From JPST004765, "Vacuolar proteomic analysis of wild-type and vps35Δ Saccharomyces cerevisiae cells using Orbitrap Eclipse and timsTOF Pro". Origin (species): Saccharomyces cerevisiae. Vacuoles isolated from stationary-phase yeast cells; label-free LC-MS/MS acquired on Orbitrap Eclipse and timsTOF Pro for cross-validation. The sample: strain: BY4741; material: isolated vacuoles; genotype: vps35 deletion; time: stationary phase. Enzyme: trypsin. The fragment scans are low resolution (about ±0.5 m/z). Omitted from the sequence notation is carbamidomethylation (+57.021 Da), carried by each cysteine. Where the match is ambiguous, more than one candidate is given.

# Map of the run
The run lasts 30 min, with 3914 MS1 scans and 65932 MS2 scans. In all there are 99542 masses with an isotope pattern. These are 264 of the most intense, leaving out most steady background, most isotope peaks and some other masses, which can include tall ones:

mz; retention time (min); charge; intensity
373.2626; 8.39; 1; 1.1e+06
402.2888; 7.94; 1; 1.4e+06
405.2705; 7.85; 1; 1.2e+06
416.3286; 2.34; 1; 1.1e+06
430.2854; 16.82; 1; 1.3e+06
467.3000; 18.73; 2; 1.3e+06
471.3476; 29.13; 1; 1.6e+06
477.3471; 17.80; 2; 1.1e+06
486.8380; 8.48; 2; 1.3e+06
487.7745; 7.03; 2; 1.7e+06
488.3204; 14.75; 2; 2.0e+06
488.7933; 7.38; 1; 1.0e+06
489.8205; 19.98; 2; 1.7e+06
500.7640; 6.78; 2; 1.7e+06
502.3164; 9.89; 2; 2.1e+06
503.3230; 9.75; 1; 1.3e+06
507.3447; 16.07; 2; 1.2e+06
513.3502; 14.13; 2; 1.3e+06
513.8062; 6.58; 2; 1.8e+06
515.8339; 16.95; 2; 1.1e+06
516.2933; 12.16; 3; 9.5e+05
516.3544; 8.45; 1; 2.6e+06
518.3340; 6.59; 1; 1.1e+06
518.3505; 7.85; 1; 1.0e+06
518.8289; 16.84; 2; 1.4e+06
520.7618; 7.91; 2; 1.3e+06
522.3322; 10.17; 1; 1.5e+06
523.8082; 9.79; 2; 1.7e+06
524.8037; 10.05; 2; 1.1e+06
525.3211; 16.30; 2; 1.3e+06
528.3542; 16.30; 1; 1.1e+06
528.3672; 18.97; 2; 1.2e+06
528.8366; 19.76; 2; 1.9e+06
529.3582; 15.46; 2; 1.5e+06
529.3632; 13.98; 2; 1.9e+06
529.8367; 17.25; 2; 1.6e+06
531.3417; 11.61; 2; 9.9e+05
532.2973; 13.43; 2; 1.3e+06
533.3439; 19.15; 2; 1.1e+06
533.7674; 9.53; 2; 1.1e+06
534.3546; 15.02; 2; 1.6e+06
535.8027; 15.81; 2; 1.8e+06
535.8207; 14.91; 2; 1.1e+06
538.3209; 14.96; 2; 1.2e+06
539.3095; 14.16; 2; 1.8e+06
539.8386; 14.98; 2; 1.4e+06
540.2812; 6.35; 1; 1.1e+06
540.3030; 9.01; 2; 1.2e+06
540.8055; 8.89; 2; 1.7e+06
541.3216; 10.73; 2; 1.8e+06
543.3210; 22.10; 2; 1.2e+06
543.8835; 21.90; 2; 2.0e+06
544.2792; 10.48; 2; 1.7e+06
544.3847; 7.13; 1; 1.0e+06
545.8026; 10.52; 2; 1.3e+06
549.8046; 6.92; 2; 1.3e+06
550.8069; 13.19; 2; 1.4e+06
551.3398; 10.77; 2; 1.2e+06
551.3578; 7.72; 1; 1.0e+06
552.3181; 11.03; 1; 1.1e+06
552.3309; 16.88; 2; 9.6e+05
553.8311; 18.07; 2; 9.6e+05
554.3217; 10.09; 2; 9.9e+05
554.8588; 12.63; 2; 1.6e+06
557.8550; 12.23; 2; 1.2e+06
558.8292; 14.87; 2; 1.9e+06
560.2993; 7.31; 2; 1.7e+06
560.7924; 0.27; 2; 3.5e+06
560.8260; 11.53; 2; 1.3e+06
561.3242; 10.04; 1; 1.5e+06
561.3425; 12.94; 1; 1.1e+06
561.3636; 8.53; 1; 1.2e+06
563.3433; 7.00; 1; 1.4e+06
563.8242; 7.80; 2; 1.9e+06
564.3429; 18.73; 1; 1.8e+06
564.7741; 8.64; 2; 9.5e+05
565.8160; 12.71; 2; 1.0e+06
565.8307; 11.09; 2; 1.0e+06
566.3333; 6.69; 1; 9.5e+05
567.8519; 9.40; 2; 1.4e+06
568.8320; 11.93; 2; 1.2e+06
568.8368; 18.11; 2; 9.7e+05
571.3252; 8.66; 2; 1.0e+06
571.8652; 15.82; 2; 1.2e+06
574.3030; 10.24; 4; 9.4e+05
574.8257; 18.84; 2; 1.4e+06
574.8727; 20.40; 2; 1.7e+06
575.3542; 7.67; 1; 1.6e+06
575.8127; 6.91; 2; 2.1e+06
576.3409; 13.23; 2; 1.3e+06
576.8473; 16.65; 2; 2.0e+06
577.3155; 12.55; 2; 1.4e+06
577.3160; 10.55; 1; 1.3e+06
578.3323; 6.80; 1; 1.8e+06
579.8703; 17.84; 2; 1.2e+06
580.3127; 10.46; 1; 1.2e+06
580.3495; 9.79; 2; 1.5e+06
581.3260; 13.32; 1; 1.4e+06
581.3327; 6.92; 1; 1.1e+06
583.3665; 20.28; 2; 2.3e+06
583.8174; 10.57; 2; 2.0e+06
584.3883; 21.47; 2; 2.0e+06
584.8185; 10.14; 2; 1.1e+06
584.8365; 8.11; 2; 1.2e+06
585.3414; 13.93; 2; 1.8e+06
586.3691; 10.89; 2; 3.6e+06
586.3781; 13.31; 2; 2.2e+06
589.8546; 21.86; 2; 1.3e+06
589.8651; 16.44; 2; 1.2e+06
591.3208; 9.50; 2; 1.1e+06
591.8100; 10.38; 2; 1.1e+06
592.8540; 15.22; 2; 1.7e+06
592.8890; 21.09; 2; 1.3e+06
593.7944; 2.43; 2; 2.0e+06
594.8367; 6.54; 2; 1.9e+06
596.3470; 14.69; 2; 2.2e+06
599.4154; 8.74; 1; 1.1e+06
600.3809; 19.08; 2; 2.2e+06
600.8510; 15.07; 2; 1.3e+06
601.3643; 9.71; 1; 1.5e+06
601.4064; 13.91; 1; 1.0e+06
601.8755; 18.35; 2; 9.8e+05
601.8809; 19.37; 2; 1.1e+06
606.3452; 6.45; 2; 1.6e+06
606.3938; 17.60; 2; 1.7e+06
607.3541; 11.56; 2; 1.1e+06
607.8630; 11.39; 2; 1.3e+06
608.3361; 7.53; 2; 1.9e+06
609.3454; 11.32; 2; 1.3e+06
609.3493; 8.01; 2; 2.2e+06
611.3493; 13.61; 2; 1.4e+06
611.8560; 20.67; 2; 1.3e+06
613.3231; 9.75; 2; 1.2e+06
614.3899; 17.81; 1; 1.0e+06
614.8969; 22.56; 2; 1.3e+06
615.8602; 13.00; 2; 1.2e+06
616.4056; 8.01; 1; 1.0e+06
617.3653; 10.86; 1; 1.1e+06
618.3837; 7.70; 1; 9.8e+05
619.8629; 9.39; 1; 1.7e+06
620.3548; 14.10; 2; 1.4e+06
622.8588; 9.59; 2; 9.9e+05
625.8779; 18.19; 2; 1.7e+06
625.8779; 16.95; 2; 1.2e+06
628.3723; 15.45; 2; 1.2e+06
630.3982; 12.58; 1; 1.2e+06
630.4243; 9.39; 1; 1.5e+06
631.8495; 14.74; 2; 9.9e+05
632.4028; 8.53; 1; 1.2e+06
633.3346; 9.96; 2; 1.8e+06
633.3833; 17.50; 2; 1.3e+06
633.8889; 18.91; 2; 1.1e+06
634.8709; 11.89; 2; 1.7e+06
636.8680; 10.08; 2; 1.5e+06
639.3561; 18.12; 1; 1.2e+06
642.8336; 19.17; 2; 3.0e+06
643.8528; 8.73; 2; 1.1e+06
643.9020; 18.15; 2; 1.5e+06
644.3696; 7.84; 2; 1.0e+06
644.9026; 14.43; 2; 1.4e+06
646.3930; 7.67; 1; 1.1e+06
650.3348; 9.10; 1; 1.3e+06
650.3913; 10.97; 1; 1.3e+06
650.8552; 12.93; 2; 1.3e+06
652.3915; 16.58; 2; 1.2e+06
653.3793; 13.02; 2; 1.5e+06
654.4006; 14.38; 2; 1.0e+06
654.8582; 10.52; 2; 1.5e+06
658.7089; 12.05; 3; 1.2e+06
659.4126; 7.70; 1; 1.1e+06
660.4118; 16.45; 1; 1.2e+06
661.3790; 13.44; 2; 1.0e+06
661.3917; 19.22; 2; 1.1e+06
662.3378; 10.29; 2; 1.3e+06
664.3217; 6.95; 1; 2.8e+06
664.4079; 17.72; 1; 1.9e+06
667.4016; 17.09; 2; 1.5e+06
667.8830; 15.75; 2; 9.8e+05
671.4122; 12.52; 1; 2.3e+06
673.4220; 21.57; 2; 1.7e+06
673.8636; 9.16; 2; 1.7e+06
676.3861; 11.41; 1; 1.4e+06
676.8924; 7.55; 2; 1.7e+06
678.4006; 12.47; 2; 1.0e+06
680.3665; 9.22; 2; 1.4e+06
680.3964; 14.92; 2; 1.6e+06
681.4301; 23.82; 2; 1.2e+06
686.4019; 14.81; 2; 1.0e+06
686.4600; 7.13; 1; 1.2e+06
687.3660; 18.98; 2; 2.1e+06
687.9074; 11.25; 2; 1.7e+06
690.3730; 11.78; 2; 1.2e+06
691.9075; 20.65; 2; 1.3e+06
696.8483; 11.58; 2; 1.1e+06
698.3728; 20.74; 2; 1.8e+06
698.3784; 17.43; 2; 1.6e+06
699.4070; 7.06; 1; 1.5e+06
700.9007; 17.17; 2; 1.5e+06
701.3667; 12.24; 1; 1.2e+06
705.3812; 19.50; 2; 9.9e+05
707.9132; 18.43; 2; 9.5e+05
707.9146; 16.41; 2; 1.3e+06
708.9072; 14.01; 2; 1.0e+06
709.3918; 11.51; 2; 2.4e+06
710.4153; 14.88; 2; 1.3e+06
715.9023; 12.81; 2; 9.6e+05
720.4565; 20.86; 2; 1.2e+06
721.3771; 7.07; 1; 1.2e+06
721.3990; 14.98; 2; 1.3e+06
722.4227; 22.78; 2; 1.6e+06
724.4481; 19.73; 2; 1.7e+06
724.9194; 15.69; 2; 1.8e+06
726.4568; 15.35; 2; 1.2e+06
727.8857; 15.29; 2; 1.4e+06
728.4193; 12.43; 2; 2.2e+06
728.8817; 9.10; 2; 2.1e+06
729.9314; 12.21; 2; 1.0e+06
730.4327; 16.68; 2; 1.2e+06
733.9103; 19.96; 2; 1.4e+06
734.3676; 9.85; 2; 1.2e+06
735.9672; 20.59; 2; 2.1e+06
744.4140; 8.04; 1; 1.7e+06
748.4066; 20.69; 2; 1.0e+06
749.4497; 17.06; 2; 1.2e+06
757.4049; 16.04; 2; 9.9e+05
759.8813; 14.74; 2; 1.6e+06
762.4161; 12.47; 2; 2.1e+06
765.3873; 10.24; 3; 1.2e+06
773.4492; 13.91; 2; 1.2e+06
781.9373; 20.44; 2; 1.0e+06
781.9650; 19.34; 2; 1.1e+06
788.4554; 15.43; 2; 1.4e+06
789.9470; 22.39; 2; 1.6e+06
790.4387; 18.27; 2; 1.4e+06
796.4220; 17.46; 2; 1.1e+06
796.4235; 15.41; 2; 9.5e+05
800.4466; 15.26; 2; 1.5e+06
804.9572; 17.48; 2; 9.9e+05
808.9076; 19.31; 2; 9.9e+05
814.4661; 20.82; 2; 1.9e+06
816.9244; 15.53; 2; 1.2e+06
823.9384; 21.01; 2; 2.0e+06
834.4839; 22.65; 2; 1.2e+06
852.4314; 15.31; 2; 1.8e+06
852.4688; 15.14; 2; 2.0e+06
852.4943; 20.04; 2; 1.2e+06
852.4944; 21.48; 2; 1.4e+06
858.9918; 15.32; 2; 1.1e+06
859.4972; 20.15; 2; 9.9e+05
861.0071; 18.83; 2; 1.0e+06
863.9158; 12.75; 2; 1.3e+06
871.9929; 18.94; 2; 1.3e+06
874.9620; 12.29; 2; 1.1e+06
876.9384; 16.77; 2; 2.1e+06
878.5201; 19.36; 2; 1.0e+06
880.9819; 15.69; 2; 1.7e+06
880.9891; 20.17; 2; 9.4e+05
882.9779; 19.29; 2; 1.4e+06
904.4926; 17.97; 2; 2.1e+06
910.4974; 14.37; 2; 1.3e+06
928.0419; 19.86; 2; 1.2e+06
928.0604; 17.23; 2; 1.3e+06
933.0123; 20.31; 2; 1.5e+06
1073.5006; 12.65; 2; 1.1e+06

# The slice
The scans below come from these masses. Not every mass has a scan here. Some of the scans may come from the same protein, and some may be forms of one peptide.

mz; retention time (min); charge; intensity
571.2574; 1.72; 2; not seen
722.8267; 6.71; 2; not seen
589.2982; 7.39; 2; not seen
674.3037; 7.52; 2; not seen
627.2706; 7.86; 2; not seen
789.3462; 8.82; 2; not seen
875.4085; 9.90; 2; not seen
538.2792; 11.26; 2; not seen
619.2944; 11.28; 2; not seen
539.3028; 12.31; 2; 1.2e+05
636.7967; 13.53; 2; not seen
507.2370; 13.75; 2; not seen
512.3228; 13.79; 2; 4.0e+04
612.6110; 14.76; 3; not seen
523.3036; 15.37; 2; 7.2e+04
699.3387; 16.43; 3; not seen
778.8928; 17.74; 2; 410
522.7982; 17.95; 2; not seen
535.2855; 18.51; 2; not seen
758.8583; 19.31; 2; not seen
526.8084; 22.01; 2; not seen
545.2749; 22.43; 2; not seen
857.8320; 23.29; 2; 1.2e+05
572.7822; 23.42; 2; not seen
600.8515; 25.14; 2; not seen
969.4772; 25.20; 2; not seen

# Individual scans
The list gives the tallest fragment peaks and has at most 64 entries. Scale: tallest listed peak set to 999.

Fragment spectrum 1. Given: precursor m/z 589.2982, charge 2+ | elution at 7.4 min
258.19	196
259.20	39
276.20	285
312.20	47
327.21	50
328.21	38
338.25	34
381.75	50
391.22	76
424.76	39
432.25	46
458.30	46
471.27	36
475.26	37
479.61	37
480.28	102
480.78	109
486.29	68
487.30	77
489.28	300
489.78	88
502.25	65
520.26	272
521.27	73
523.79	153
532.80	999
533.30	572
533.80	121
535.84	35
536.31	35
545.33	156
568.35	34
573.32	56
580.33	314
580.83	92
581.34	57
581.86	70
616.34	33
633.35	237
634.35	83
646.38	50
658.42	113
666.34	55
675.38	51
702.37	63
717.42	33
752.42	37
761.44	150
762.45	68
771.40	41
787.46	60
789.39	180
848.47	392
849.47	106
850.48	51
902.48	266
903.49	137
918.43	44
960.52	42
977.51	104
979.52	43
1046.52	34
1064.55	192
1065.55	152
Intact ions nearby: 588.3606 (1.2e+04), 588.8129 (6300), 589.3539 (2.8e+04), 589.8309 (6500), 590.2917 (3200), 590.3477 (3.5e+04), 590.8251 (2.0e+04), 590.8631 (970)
Labelled peaks:
  258.19 y2-H2O+
  276.20 y2+
  312.20 b3-H2O+
  391.22 y3+
  424.76 y7++
  480.28 y8-H2O++
  489.28 y8++
  502.25 y4-H2O+
  520.26 y4+
  521.27 y4+ isotope
  523.79 y9-H2O++
  532.80 y9++
  545.33 b5+
  580.33 p-H2O++
  616.34 y5-NH3+
  633.35 y5+
  634.35 y5+ isotope
  658.42 b6+
  761.44 y6+
  762.45 y6+ isotope
  787.46 b7+
  848.47 y7+
  849.47 y7+ isotope
  902.48 b8+
  903.49 b8+ isotope
  960.52 y8-NH3+
  977.51 y8+
  1046.52 y9-H2O+
  1064.55 y9+
  1065.55 y9+ isotope
Assignment: ISESKLEDEK 99%

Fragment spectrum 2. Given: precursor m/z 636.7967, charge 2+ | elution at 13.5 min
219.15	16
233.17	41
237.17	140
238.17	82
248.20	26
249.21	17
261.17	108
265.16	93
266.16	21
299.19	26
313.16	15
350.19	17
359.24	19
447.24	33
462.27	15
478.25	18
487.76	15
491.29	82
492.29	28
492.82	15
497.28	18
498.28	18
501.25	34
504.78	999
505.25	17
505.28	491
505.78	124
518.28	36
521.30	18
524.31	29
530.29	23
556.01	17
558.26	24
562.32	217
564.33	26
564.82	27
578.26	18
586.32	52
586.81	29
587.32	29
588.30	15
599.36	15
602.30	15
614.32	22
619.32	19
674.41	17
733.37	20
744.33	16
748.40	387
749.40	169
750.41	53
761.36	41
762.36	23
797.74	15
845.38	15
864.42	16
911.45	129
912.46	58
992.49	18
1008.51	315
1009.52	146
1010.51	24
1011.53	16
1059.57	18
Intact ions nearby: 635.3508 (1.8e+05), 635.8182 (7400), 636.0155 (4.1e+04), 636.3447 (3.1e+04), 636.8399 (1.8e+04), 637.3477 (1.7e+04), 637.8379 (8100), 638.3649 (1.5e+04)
Labelled peaks:
  237.17 a2+
  248.20 y2+
  265.16 b2+
  447.24 y7-H2O++
  491.29 y4+
  492.29 y4+ isotope
  504.78 y8++
  562.32 y5+
  586.32 y9++
  748.40 y6+
  749.40 y6+ isotope
  911.45 y7+
  912.46 y7+ isotope
  1008.51 y8+
  1009.52 y8+ isotope
Assignment: TYPYWANETK 99%

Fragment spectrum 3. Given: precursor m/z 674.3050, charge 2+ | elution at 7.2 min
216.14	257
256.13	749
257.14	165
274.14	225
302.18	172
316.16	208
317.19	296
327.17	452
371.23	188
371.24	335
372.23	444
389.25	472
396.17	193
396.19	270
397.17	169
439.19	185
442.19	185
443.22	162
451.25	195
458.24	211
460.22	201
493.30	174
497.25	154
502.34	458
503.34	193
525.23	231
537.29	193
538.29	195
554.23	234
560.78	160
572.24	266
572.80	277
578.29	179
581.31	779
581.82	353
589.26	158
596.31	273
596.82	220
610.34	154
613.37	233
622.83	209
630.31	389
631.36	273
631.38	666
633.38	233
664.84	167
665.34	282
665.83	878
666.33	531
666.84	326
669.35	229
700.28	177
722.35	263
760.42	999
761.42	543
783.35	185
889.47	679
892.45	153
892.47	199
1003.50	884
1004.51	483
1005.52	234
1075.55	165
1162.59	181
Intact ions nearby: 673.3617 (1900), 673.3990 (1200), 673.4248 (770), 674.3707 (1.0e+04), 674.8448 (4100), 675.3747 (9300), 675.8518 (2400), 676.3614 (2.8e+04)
Labelled peaks:
  256.13 b3-H2O+
  274.14 b3+
  317.19 a4+
  327.17 b4-H2O+
  371.24 y3-H2O+
  389.25 y3+
  442.19 b5-NH3+
  502.34 y4+
  503.34 y4+ isotope
  581.31 y10++
  613.37 y5-H2O+
  631.38 y5+
  665.34 p-H2O++
  700.28 b7-NH3+
  760.42 y6+
  761.42 y6+ isotope
  889.47 y7+
  1003.50 y8+
  1004.51 y8+ isotope
Assignment: ADSANEEELQNK 99%

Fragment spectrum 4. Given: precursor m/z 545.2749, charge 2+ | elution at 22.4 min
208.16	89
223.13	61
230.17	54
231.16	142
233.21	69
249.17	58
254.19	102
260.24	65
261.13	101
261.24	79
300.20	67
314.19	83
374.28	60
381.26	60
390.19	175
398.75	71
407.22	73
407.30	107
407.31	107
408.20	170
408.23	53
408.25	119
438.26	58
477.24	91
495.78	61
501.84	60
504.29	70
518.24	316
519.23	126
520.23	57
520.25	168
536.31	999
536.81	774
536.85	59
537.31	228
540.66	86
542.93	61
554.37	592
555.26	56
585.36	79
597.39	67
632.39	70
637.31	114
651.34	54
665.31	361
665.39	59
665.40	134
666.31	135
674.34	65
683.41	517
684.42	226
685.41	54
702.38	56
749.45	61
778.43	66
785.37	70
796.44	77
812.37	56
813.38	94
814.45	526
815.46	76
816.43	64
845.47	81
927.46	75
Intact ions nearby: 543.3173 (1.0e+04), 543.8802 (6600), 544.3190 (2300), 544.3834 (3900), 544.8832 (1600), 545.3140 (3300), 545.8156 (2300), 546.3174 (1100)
Labelled peaks:
  260.24 y2+
  390.19 b3-NH3+
  407.30 y3+ or b3+
  518.24 b4-H2O+
  554.37 y4+
  555.26 y4+ isotope
  665.31 b5-H2O+
  683.41 y5+
  684.42 y5+ isotope
  796.44 y6-H2O+
  812.37 b6-H2O+
  813.38 b6-NH3+
  814.45 y6+
  815.46 y6+ isotope
Assignment: QFMEFFIK 99%

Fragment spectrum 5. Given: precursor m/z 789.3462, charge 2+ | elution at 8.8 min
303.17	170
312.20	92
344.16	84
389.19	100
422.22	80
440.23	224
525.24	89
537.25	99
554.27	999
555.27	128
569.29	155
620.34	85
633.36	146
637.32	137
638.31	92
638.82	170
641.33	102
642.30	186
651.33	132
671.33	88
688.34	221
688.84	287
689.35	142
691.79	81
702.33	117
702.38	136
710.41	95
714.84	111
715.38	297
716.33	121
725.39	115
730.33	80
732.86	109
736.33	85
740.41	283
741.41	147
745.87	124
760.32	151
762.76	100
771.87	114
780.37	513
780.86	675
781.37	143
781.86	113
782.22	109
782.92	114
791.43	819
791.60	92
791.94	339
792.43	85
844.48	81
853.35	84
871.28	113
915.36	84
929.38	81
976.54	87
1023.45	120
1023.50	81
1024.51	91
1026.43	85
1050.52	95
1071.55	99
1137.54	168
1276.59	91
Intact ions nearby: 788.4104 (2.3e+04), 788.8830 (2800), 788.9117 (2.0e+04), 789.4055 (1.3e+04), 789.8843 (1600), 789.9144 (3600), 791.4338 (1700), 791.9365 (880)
Labelled peaks:
  303.17 b3+
  422.22 b4-H2O+
  440.23 b4+
  537.25 b5-NH3+
  554.27 b5+
  555.27 b5+ isotope
  569.29 y10++
  633.36 b6-H2O+
  651.33 b6+
  688.34 y12++
  853.35 b8+
  1023.45 y9+
  1137.54 y10+
Assignment: NSTHNPSDNQFGMK with an M+1 precursor 99%

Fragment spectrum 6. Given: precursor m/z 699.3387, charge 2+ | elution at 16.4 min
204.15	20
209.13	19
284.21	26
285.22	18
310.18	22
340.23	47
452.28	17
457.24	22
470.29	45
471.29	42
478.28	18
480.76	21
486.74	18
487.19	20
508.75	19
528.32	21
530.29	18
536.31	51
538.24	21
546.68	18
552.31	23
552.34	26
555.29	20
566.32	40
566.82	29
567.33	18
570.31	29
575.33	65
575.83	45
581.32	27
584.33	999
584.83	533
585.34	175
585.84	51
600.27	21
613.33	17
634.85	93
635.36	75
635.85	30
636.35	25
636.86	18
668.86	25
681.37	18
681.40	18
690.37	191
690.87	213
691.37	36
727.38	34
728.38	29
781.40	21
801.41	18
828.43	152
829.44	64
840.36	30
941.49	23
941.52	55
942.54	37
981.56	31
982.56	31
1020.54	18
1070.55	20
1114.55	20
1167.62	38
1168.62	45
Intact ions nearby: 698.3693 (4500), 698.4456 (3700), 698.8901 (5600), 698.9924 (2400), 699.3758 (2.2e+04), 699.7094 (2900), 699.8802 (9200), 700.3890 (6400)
Labelled peaks:
  284.21 y2+
  310.18 b3-H2O+
  457.24 b4+
  470.29 y3+
  552.34 b5-H2O+
  570.31 b5+
  581.32 y4-NH3+
  584.33 y9++
  634.85 y10++
  690.37 p-H2O++
  727.38 y5+
  828.43 y6+
  829.44 y6+ isotope
  941.52 y7+
  942.54 y7+ isotope
  1114.55 b9+
  1167.62 y9+
Assignment: ETPELTEQWHK 99%

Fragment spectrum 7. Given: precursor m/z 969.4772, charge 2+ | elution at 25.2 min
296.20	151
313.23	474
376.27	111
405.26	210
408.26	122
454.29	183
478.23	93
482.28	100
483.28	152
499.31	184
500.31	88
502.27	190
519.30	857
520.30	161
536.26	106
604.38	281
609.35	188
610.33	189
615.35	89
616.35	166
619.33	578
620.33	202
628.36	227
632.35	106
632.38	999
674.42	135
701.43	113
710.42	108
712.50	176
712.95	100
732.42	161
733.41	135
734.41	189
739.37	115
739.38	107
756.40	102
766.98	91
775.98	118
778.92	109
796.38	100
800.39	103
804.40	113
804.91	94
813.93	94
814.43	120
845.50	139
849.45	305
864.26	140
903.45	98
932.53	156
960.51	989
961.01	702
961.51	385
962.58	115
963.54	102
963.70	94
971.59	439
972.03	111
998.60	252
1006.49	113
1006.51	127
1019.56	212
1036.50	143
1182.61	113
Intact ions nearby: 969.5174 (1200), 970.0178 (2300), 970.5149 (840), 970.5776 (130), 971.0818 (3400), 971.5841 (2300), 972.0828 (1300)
Labelled peaks:
  296.20 b3-NH3+
  313.23 b3+
  482.28 b4-NH3+
  499.31 b4+
  609.35 b5-H2O+
  610.33 b5-NH3+
  619.33 y5+
  620.33 y5+ isotope
  732.42 y6+
  739.37 b6-NH3+
  756.40 b6+
  845.50 y7+
  932.53 y8+
  960.51 p-H2O++
  1006.51 b8+
  1019.56 y9+
  1182.61 y10+
Assignment: QLAWQEYSSILEDLDK 99%

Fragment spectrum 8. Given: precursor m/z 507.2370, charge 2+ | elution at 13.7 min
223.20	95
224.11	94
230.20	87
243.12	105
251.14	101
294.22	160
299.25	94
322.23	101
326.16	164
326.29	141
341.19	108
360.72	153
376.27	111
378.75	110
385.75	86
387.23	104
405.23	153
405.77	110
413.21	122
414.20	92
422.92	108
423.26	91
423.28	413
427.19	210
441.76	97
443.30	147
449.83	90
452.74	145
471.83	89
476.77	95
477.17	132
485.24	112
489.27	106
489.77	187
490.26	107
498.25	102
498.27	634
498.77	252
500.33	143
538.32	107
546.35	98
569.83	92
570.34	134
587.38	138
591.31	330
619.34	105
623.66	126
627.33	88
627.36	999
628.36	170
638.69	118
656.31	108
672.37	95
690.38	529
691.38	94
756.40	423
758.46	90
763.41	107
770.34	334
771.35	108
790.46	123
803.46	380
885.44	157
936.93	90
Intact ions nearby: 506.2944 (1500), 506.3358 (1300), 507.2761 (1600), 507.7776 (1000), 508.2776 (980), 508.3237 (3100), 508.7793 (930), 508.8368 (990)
Labelled peaks:
  230.20 a2+
  322.23 y2+
  378.75 y6++
  387.23 b3+
  405.23 y3-H2O+
  423.28 y3+
  427.19 b4-NH3+
  443.30 y7++
  498.27 p-H2O++
  570.34 y4+
  591.31 b5+
  627.36 y5+
  628.36 y5+ isotope
  756.40 y6+
  885.44 y7+
Assignment: QEEGFTFR 99%

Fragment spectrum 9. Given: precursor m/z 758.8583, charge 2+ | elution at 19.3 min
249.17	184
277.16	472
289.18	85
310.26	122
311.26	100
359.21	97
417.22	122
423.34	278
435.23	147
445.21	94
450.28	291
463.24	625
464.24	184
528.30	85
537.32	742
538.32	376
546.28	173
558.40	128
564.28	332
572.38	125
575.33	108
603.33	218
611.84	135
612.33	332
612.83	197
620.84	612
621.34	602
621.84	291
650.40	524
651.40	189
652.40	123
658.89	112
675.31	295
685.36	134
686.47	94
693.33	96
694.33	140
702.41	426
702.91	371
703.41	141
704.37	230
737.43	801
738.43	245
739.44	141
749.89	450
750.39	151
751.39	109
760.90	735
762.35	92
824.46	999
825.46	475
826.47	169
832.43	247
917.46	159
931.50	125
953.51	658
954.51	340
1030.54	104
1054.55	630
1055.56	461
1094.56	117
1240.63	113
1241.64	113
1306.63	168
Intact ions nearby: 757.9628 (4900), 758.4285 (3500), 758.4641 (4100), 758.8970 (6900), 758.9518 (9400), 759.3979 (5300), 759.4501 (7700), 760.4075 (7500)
Labelled peaks:
  249.17 a2+
  277.16 b2+
  435.23 a3+
  445.21 b3-H2O+
  450.28 y3+
  463.24 b3+
  464.24 b3+ isotope
  537.32 y4+
  546.28 b4-H2O+
  564.28 b4+
  620.84 y10++
  650.40 y5+
  651.40 y5+ isotope
  675.31 b5-H2O+
  685.36 y11++
  693.33 b5+
  737.43 y6+
  738.43 y6+ isotope
  749.89 p-H2O++
  762.35 b6-H2O+
  824.46 y7+
  825.46 y7+ isotope
  953.51 y8+
  954.51 y8+ isotope
  1054.55 y9+
  1055.56 y9+ isotope
  1240.63 y10+
Assignment: FEWTESSLSQFR 99%

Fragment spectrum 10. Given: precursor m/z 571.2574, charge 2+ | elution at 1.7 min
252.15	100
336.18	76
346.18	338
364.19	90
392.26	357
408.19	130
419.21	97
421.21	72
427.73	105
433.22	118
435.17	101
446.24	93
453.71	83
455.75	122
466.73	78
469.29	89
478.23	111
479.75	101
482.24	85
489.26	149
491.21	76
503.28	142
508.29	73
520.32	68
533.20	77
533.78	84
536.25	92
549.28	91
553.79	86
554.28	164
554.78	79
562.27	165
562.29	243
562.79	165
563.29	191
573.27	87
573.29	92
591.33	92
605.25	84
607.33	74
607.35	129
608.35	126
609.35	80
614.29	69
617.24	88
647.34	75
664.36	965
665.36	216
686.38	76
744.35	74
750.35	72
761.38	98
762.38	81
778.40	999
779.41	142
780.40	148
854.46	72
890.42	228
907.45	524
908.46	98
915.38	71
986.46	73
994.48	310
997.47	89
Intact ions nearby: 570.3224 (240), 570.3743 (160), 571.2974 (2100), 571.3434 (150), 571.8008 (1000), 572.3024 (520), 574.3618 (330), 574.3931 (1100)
Labelled peaks:
  336.18 a3+
  346.18 b3-H2O+
  364.19 b3+
  392.26 y4+
  478.23 b4+
  503.28 y5-NH3+
  520.32 y5+
  562.29 p-H2O++
  605.25 b6-NH3+
  607.35 y6+
  647.34 y7-NH3+
  664.36 y7+
  665.36 y7+ isotope
  750.35 b7+
  761.38 y8-NH3+
  778.40 y8+
  779.41 y8+ isotope
  890.42 y9-NH3+
  907.45 y9+
  908.46 y9+ isotope
  994.48 y10+
Assignment: FSENGSQSSAK 99%

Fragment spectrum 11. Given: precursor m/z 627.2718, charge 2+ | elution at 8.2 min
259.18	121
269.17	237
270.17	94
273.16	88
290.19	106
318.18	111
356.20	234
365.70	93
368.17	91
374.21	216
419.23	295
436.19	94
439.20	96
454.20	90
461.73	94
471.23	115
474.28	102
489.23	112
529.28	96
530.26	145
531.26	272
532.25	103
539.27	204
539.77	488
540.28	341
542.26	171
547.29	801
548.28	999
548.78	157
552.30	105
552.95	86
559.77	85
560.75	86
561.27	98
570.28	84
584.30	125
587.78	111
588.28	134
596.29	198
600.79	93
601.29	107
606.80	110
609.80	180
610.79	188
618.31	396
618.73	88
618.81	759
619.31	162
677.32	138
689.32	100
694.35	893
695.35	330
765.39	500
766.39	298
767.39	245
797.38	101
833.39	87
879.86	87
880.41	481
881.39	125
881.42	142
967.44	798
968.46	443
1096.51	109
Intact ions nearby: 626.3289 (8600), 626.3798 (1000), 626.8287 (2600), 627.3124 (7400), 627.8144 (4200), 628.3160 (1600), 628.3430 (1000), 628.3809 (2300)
Labelled peaks:
  259.18 a3+
  269.17 b3-H2O+
  273.16 y2-NH3+
  290.19 y2+
  356.20 b4-H2O+
  374.21 b4+
  419.23 y3+
  471.23 b5-H2O+
  489.23 b5+
  529.28 y4-H2O+
  530.26 y4-NH3+
  542.26 b6-H2O+
  547.29 y4+
  548.28 y9++
  618.31 p-H2O++
  677.32 y5-NH3+
  689.32 b7-H2O+
  694.35 y5+
  695.35 y5+ isotope
  765.39 y6+
  766.39 y6+ isotope
  880.41 y7+
  881.39 y7+ isotope
  967.44 y8+
  968.46 y8+ isotope
Assignment: GTQSDAFQEDR 99%

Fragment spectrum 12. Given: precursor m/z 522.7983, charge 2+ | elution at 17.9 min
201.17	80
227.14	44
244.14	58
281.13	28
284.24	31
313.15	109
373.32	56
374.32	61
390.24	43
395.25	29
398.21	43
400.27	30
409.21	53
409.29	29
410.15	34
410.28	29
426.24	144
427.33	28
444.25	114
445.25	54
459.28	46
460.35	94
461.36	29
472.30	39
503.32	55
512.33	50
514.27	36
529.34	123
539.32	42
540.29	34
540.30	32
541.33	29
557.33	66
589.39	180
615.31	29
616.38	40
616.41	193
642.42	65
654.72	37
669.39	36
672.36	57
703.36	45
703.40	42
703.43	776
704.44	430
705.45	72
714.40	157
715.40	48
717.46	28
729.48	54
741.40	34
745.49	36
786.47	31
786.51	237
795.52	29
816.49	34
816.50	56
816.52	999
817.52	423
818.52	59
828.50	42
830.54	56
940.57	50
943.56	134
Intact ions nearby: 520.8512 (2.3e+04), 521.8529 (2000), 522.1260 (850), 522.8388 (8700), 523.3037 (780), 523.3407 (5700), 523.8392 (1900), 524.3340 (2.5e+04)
Labelled peaks:
  201.17 a2+
  373.32 y3+
  460.35 y4+
  461.36 y4+ isotope
  557.33 a5+
  589.39 y5+
  672.36 b6+
  703.43 y6+
  704.44 y6+ isotope
  816.52 y7+
  817.52 y7+ isotope
Assignment: DIINESILK 70% / TDNLILVEK 15%
The fragments do not clearly separate these candidates.

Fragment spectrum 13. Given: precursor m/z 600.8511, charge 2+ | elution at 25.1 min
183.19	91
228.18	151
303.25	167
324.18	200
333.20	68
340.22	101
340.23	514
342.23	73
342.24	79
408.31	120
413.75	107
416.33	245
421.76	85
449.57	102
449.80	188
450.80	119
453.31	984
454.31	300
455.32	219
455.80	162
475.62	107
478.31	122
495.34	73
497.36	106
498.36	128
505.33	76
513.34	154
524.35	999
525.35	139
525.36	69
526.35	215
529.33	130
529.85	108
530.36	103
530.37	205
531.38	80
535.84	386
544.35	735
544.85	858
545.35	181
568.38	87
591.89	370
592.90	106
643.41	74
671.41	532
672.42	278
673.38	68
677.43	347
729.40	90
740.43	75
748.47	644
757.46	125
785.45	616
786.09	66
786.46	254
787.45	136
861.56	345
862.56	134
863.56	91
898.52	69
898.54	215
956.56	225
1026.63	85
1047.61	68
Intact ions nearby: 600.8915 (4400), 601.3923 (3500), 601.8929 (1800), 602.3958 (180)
Labelled peaks:
  303.25 y2+
  324.18 b3-H2O+
  342.24 b3+
  416.33 y3+
  529.33 y4+
  568.38 b5-NH3+
  591.89 p-H2O++
  757.46 a7+
  785.45 b7+
  898.54 b8+
  1026.63 b9+
Assignment: DIINESILKR 50%

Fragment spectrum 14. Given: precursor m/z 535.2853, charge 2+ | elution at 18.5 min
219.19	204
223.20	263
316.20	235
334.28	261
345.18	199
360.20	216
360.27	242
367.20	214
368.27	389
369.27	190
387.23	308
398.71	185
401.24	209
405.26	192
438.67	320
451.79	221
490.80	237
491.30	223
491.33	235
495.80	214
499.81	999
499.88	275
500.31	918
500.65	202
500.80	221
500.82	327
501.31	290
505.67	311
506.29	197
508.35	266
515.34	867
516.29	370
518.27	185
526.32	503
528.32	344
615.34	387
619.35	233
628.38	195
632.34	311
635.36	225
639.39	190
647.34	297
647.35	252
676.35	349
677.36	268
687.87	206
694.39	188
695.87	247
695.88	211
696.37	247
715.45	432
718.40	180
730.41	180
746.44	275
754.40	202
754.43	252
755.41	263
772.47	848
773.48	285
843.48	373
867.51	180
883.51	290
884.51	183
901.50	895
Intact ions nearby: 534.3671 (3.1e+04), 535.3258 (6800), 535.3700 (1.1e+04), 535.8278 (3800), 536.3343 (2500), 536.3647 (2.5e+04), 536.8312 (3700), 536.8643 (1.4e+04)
Labelled peaks:
  368.27 y3+
  499.81 y9++
  515.34 y4+
  516.29 y4+ isotope
  526.32 p-H2O++
  628.38 y5+
  715.45 y6+
  754.43 y7-H2O+
  772.47 y7+
  773.48 y7+ isotope
  883.51 y8-H2O+
  884.51 y8-H2O+ isotope
  901.50 y8+
Assignment: APEGSIFVLH 99%

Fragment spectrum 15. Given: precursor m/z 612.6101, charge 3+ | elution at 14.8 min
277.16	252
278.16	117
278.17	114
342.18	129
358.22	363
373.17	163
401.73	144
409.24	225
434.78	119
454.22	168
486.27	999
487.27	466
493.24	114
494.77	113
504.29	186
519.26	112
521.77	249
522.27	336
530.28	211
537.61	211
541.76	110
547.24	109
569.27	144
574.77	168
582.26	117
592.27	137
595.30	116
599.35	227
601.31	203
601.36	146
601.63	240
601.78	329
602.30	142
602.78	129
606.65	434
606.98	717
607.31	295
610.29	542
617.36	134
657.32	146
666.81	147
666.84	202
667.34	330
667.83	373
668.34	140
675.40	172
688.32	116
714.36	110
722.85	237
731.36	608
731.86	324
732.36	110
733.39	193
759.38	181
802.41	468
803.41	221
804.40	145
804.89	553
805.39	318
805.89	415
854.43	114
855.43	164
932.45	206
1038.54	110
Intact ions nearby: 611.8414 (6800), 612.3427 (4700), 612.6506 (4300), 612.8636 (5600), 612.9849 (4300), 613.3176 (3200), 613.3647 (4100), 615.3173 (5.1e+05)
Labelled peaks:
  358.22 b3-NH3+
  401.73 y7++
  409.24 y3+
  486.27 b4-H2O+
  504.29 b4+
  530.28 y9++
  599.35 b5-H2O+
  606.98 p-H2O+++
  610.29 y10++
  617.36 b5+
  657.32 y5-NH3+
  666.84 y11++
  714.36 b12++ or y6-NH3+
  731.36 y6+
  759.38 b6-H2O+
  802.41 y7+
  803.41 y7+ isotope
  804.89 y13++
  854.43 y14++
Assignment: QVFEICQEAGQHMMK 99%

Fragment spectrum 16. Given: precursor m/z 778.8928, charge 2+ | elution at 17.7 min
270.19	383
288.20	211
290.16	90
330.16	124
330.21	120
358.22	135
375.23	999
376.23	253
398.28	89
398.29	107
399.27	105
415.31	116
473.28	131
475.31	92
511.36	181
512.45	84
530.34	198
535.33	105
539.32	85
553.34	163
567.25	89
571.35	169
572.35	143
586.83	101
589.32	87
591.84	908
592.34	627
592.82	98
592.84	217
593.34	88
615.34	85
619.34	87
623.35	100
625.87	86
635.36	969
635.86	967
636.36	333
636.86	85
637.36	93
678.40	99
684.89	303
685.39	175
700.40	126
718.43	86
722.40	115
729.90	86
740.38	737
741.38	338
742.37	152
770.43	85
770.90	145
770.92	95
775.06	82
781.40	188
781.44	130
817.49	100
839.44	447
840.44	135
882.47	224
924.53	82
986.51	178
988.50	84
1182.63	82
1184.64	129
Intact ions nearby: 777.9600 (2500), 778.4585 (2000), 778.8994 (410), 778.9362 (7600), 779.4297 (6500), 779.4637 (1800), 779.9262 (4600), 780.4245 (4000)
Labelled peaks:
  270.19 b3-H2O+
  288.20 b3+
  375.23 b4+
  376.23 b4+ isotope
  553.34 b6-H2O+
  571.35 b6+
  591.84 y10++
  635.36 y11++
  684.89 y12++
  700.40 b7-H2O+
  718.43 b7+
  722.40 y6-H2O+
  740.38 y6+
  741.38 y6+ isotope
  817.49 b8+
  839.44 y7+
  840.44 y7+ isotope
  986.51 y8+
  1182.63 y10+
Assignment: STVSPVFVCQSFAK 90%

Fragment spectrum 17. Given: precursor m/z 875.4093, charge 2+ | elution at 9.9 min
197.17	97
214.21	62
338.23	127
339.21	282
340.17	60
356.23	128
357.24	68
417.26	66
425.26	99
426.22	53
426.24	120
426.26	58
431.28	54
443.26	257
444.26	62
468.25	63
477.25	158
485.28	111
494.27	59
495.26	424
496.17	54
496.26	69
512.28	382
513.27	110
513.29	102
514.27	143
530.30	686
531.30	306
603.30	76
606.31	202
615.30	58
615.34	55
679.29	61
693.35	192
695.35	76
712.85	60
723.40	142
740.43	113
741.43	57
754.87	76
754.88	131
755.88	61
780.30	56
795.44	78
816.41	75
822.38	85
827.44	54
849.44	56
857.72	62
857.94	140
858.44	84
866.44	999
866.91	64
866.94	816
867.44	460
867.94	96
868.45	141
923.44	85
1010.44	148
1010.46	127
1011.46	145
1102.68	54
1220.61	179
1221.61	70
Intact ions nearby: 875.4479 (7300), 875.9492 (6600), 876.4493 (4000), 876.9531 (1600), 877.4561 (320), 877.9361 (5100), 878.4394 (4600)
Labelled peaks:
  214.21 a2+
  338.23 b3-H2O+
  339.21 b3-NH3+
  356.23 b3+
  425.26 b4-H2O+
  426.24 b4-NH3+
  443.26 b4+
  444.26 b4+ isotope
  477.25 y4+
  512.28 b5-H2O+
  530.30 b5+
  531.30 b5+ isotope
  606.31 y5+
  693.35 y6+
  723.40 b7-NH3+
  740.43 b7+
  741.43 b7+ isotope
  754.88 y14++
  822.38 y7+
  827.44 b8+
  866.44 p-H2O++
  923.44 y8+
  1010.44 y9+
  1220.61 y11+
  1221.61 y11+ isotope
Assignment: QINSSPISTESEENSK 99%

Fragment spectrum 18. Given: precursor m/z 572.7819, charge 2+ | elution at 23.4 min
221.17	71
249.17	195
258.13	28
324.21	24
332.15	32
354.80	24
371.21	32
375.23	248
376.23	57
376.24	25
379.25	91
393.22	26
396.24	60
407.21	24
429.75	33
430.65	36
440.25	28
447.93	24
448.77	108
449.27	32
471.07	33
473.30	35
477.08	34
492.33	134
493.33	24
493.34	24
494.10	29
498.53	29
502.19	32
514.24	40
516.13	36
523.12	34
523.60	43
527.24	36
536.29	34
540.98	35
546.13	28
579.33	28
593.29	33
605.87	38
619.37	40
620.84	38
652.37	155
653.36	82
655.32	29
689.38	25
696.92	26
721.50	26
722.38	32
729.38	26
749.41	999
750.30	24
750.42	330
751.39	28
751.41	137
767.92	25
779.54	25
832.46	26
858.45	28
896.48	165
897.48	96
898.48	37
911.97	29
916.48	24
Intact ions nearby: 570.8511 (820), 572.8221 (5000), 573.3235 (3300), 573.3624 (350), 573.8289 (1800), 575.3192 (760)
Labelled peaks:
  221.17 a2+
  249.17 b2+
  375.23 y6++
  379.25 y3+
  396.24 b3+
  448.77 y7++
  492.33 y4+
  493.33 b4+
  652.37 y5+
  653.36 b5+
  749.41 y6+
  750.30 y6+ isotope
  896.48 y7+
  897.48 y7+ isotope
Assignment: TFFPCLFGR 99%

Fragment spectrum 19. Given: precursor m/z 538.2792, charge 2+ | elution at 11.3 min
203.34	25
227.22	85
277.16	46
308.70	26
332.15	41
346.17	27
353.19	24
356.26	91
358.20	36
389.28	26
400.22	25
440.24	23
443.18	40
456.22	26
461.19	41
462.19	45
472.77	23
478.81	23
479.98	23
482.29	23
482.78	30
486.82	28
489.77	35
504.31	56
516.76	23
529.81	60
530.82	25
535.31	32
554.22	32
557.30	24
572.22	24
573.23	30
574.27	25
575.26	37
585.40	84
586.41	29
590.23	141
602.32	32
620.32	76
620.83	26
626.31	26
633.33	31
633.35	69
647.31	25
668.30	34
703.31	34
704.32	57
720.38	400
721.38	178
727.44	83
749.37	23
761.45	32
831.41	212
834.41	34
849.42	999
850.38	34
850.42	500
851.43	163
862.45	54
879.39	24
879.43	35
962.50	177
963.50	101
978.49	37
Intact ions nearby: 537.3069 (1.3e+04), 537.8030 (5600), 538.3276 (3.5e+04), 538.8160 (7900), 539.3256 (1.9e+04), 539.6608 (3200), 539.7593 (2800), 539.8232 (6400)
Labelled peaks:
  227.22 b2+
  356.26 b3+
  389.28 y3+
  504.31 y4+
  554.22 b5-H2O+
  633.35 y5+
  703.31 y6-NH3+
  720.38 y6+
  721.38 y6+ isotope
  831.41 y7-H2O+
  849.42 y7+
  850.38 y7+ isotope
  962.50 y8+
  963.50 y8+ isotope
Assignment: LIESEDELK 99%

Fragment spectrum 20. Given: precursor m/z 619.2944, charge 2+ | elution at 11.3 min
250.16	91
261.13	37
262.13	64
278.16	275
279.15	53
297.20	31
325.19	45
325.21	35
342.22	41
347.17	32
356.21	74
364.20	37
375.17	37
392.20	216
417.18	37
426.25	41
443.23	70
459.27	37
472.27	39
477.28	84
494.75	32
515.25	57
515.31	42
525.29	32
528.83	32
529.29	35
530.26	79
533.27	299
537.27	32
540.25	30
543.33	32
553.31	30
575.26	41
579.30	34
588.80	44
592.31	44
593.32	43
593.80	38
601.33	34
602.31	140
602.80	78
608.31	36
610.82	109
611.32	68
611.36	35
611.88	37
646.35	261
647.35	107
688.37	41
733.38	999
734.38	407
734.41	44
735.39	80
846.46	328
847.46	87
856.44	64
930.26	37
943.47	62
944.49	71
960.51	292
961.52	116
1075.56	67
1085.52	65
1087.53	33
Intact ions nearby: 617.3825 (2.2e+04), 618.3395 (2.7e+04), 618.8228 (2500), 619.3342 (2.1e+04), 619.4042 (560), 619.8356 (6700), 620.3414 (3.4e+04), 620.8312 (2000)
Labelled peaks:
  250.16 a2+
  261.13 b2-NH3+
  278.16 b2+
  364.20 a3+
  375.17 b3-NH3+
  392.20 b3+
  477.28 a4+
  515.25 y4-H2O+
  533.27 y4+
  575.26 b5-NH3+
  592.31 b5+
  646.35 y5+
  647.35 y5+ isotope
  688.37 b6-NH3+
  733.38 y6+
  734.38 y6+ isotope
  846.46 y7+
  847.46 y7+ isotope
  943.47 y8-NH3+
  960.51 y8+
  961.52 y8+ isotope
Assignment: YNNLSLENDR 99%

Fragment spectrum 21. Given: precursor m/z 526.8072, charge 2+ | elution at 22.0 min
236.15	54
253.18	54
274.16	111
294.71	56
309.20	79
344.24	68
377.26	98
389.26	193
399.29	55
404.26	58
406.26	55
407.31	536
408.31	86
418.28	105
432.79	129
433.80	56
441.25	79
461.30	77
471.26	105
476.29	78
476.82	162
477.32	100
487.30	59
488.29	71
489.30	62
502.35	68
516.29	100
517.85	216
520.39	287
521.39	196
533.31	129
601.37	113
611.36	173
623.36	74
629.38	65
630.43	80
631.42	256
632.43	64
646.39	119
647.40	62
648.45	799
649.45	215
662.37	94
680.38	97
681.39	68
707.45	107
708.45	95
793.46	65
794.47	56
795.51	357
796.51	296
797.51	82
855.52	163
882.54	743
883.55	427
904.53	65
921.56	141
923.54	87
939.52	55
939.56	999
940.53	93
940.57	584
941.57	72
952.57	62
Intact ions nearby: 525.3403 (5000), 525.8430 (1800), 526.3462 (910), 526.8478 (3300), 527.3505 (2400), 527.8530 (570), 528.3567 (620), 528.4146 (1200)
Labelled peaks:
  377.26 a4+
  389.26 y3-H2O+
  407.31 y3+
  408.31 y3+ isotope
  502.35 y4-H2O+
  516.29 b5-NH3+
  517.85 p-H2O++
  520.39 y4+
  533.31 b5+
  629.38 b6-NH3+
  630.43 y5-H2O+
  631.42 y5-NH3+
  632.43 y5-NH3+ isotope
  646.39 b6+
  647.40 b6+ isotope
  648.45 y5+
  649.45 y5+ isotope
  793.46 b7+
  795.51 y6+
  882.54 y7+
  883.55 y7+ isotope
  921.56 y8-H2O+
  939.56 y8+
  940.53 y8+ isotope
Assignment: LGSFQLFLK 99%

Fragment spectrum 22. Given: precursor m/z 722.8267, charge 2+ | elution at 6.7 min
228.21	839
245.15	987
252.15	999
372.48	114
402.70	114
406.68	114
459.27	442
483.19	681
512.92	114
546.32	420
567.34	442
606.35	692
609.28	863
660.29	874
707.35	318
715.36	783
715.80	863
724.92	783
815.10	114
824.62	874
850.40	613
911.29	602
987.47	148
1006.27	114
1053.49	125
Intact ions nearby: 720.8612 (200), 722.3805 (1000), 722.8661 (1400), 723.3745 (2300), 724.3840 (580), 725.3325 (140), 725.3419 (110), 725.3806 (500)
Labelled peaks:
  228.21 b2+
  546.32 y4+
  567.34 a5+
  609.28 y10++
  850.40 y7+
  987.47 y8+
Assignment: KVDDHSGCIEER 90%

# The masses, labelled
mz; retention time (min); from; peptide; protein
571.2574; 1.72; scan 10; FSENGSQSSAK; SPC110
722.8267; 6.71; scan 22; KVDDHSGCIEER; SPC110
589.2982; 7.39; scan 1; ISESKLEDEK; SPC110
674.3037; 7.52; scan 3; ADSANEEELQNK; KAP123
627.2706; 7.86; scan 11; GTQSDAFQEDR; AAT2
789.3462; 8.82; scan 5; NSTHNPSDNQFGMK with an M+1 precursor; RTT103
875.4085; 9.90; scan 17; QINSSPISTESEENSK; LSB6
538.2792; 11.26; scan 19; LIESEDELK; SPC110
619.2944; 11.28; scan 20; YNNLSLENDR; SPC110
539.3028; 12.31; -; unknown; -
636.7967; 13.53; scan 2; TYPYWANETK; AAT2
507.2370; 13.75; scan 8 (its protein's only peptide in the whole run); QEEGFTFR; GIP4 (rests on one peptide)
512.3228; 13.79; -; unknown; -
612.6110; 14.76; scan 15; QVFEICQEAGQHMMK; SEC39
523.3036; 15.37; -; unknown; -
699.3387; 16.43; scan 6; ETPELTEQWHK; AAT2
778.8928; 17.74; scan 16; STVSPVFVCQSFAK; AAT2
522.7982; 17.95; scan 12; DIINESILK (uncertain); RTT103, if the peptide is right
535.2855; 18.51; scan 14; APEGSIFVLH; AAT2
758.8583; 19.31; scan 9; FEWTESSLSQFR; LSB6
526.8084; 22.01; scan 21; LGSFQLFLK; LSB6
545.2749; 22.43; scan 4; QFMEFFIK; SEC39
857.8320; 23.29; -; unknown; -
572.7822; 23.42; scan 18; TFFPCLFGR; LSB6
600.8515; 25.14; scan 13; DIINESILKR (uncertain); RTT103, if the peptide is right
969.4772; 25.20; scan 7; QLAWQEYSSILEDLDK; NGG1

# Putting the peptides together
- Scans 1, 10, 19, 20 and 22: 5 peptides of Spindle pole body component 110 (SPC110, P32380). These scans cover residues 218-229, 341-351, 505-514, 656-664 and 681-690 of its 944 residues.
- Scans 2, 6, 11, 14 and 16: 5 peptides of Aspartate aminotransferase, cytoplasmic (AAT2, P23542). These scans cover residues 89-99, 151-160, 174-183, 242-255 and 312-322 of its 418 residues.
- Scans 4 and 15: 2 peptides of Protein transport protein SEC39 (SEC39, Q12745). These scans cover residues 327-334 and 595-609 of its 709 residues.
- Scans 9, 17, 18 and 21: 4 peptides of Phosphatidylinositol 4-kinase LSB6 (LSB6, P42951). These scans cover residues 213-221, 282-290 and 343-370 of its 607 residues.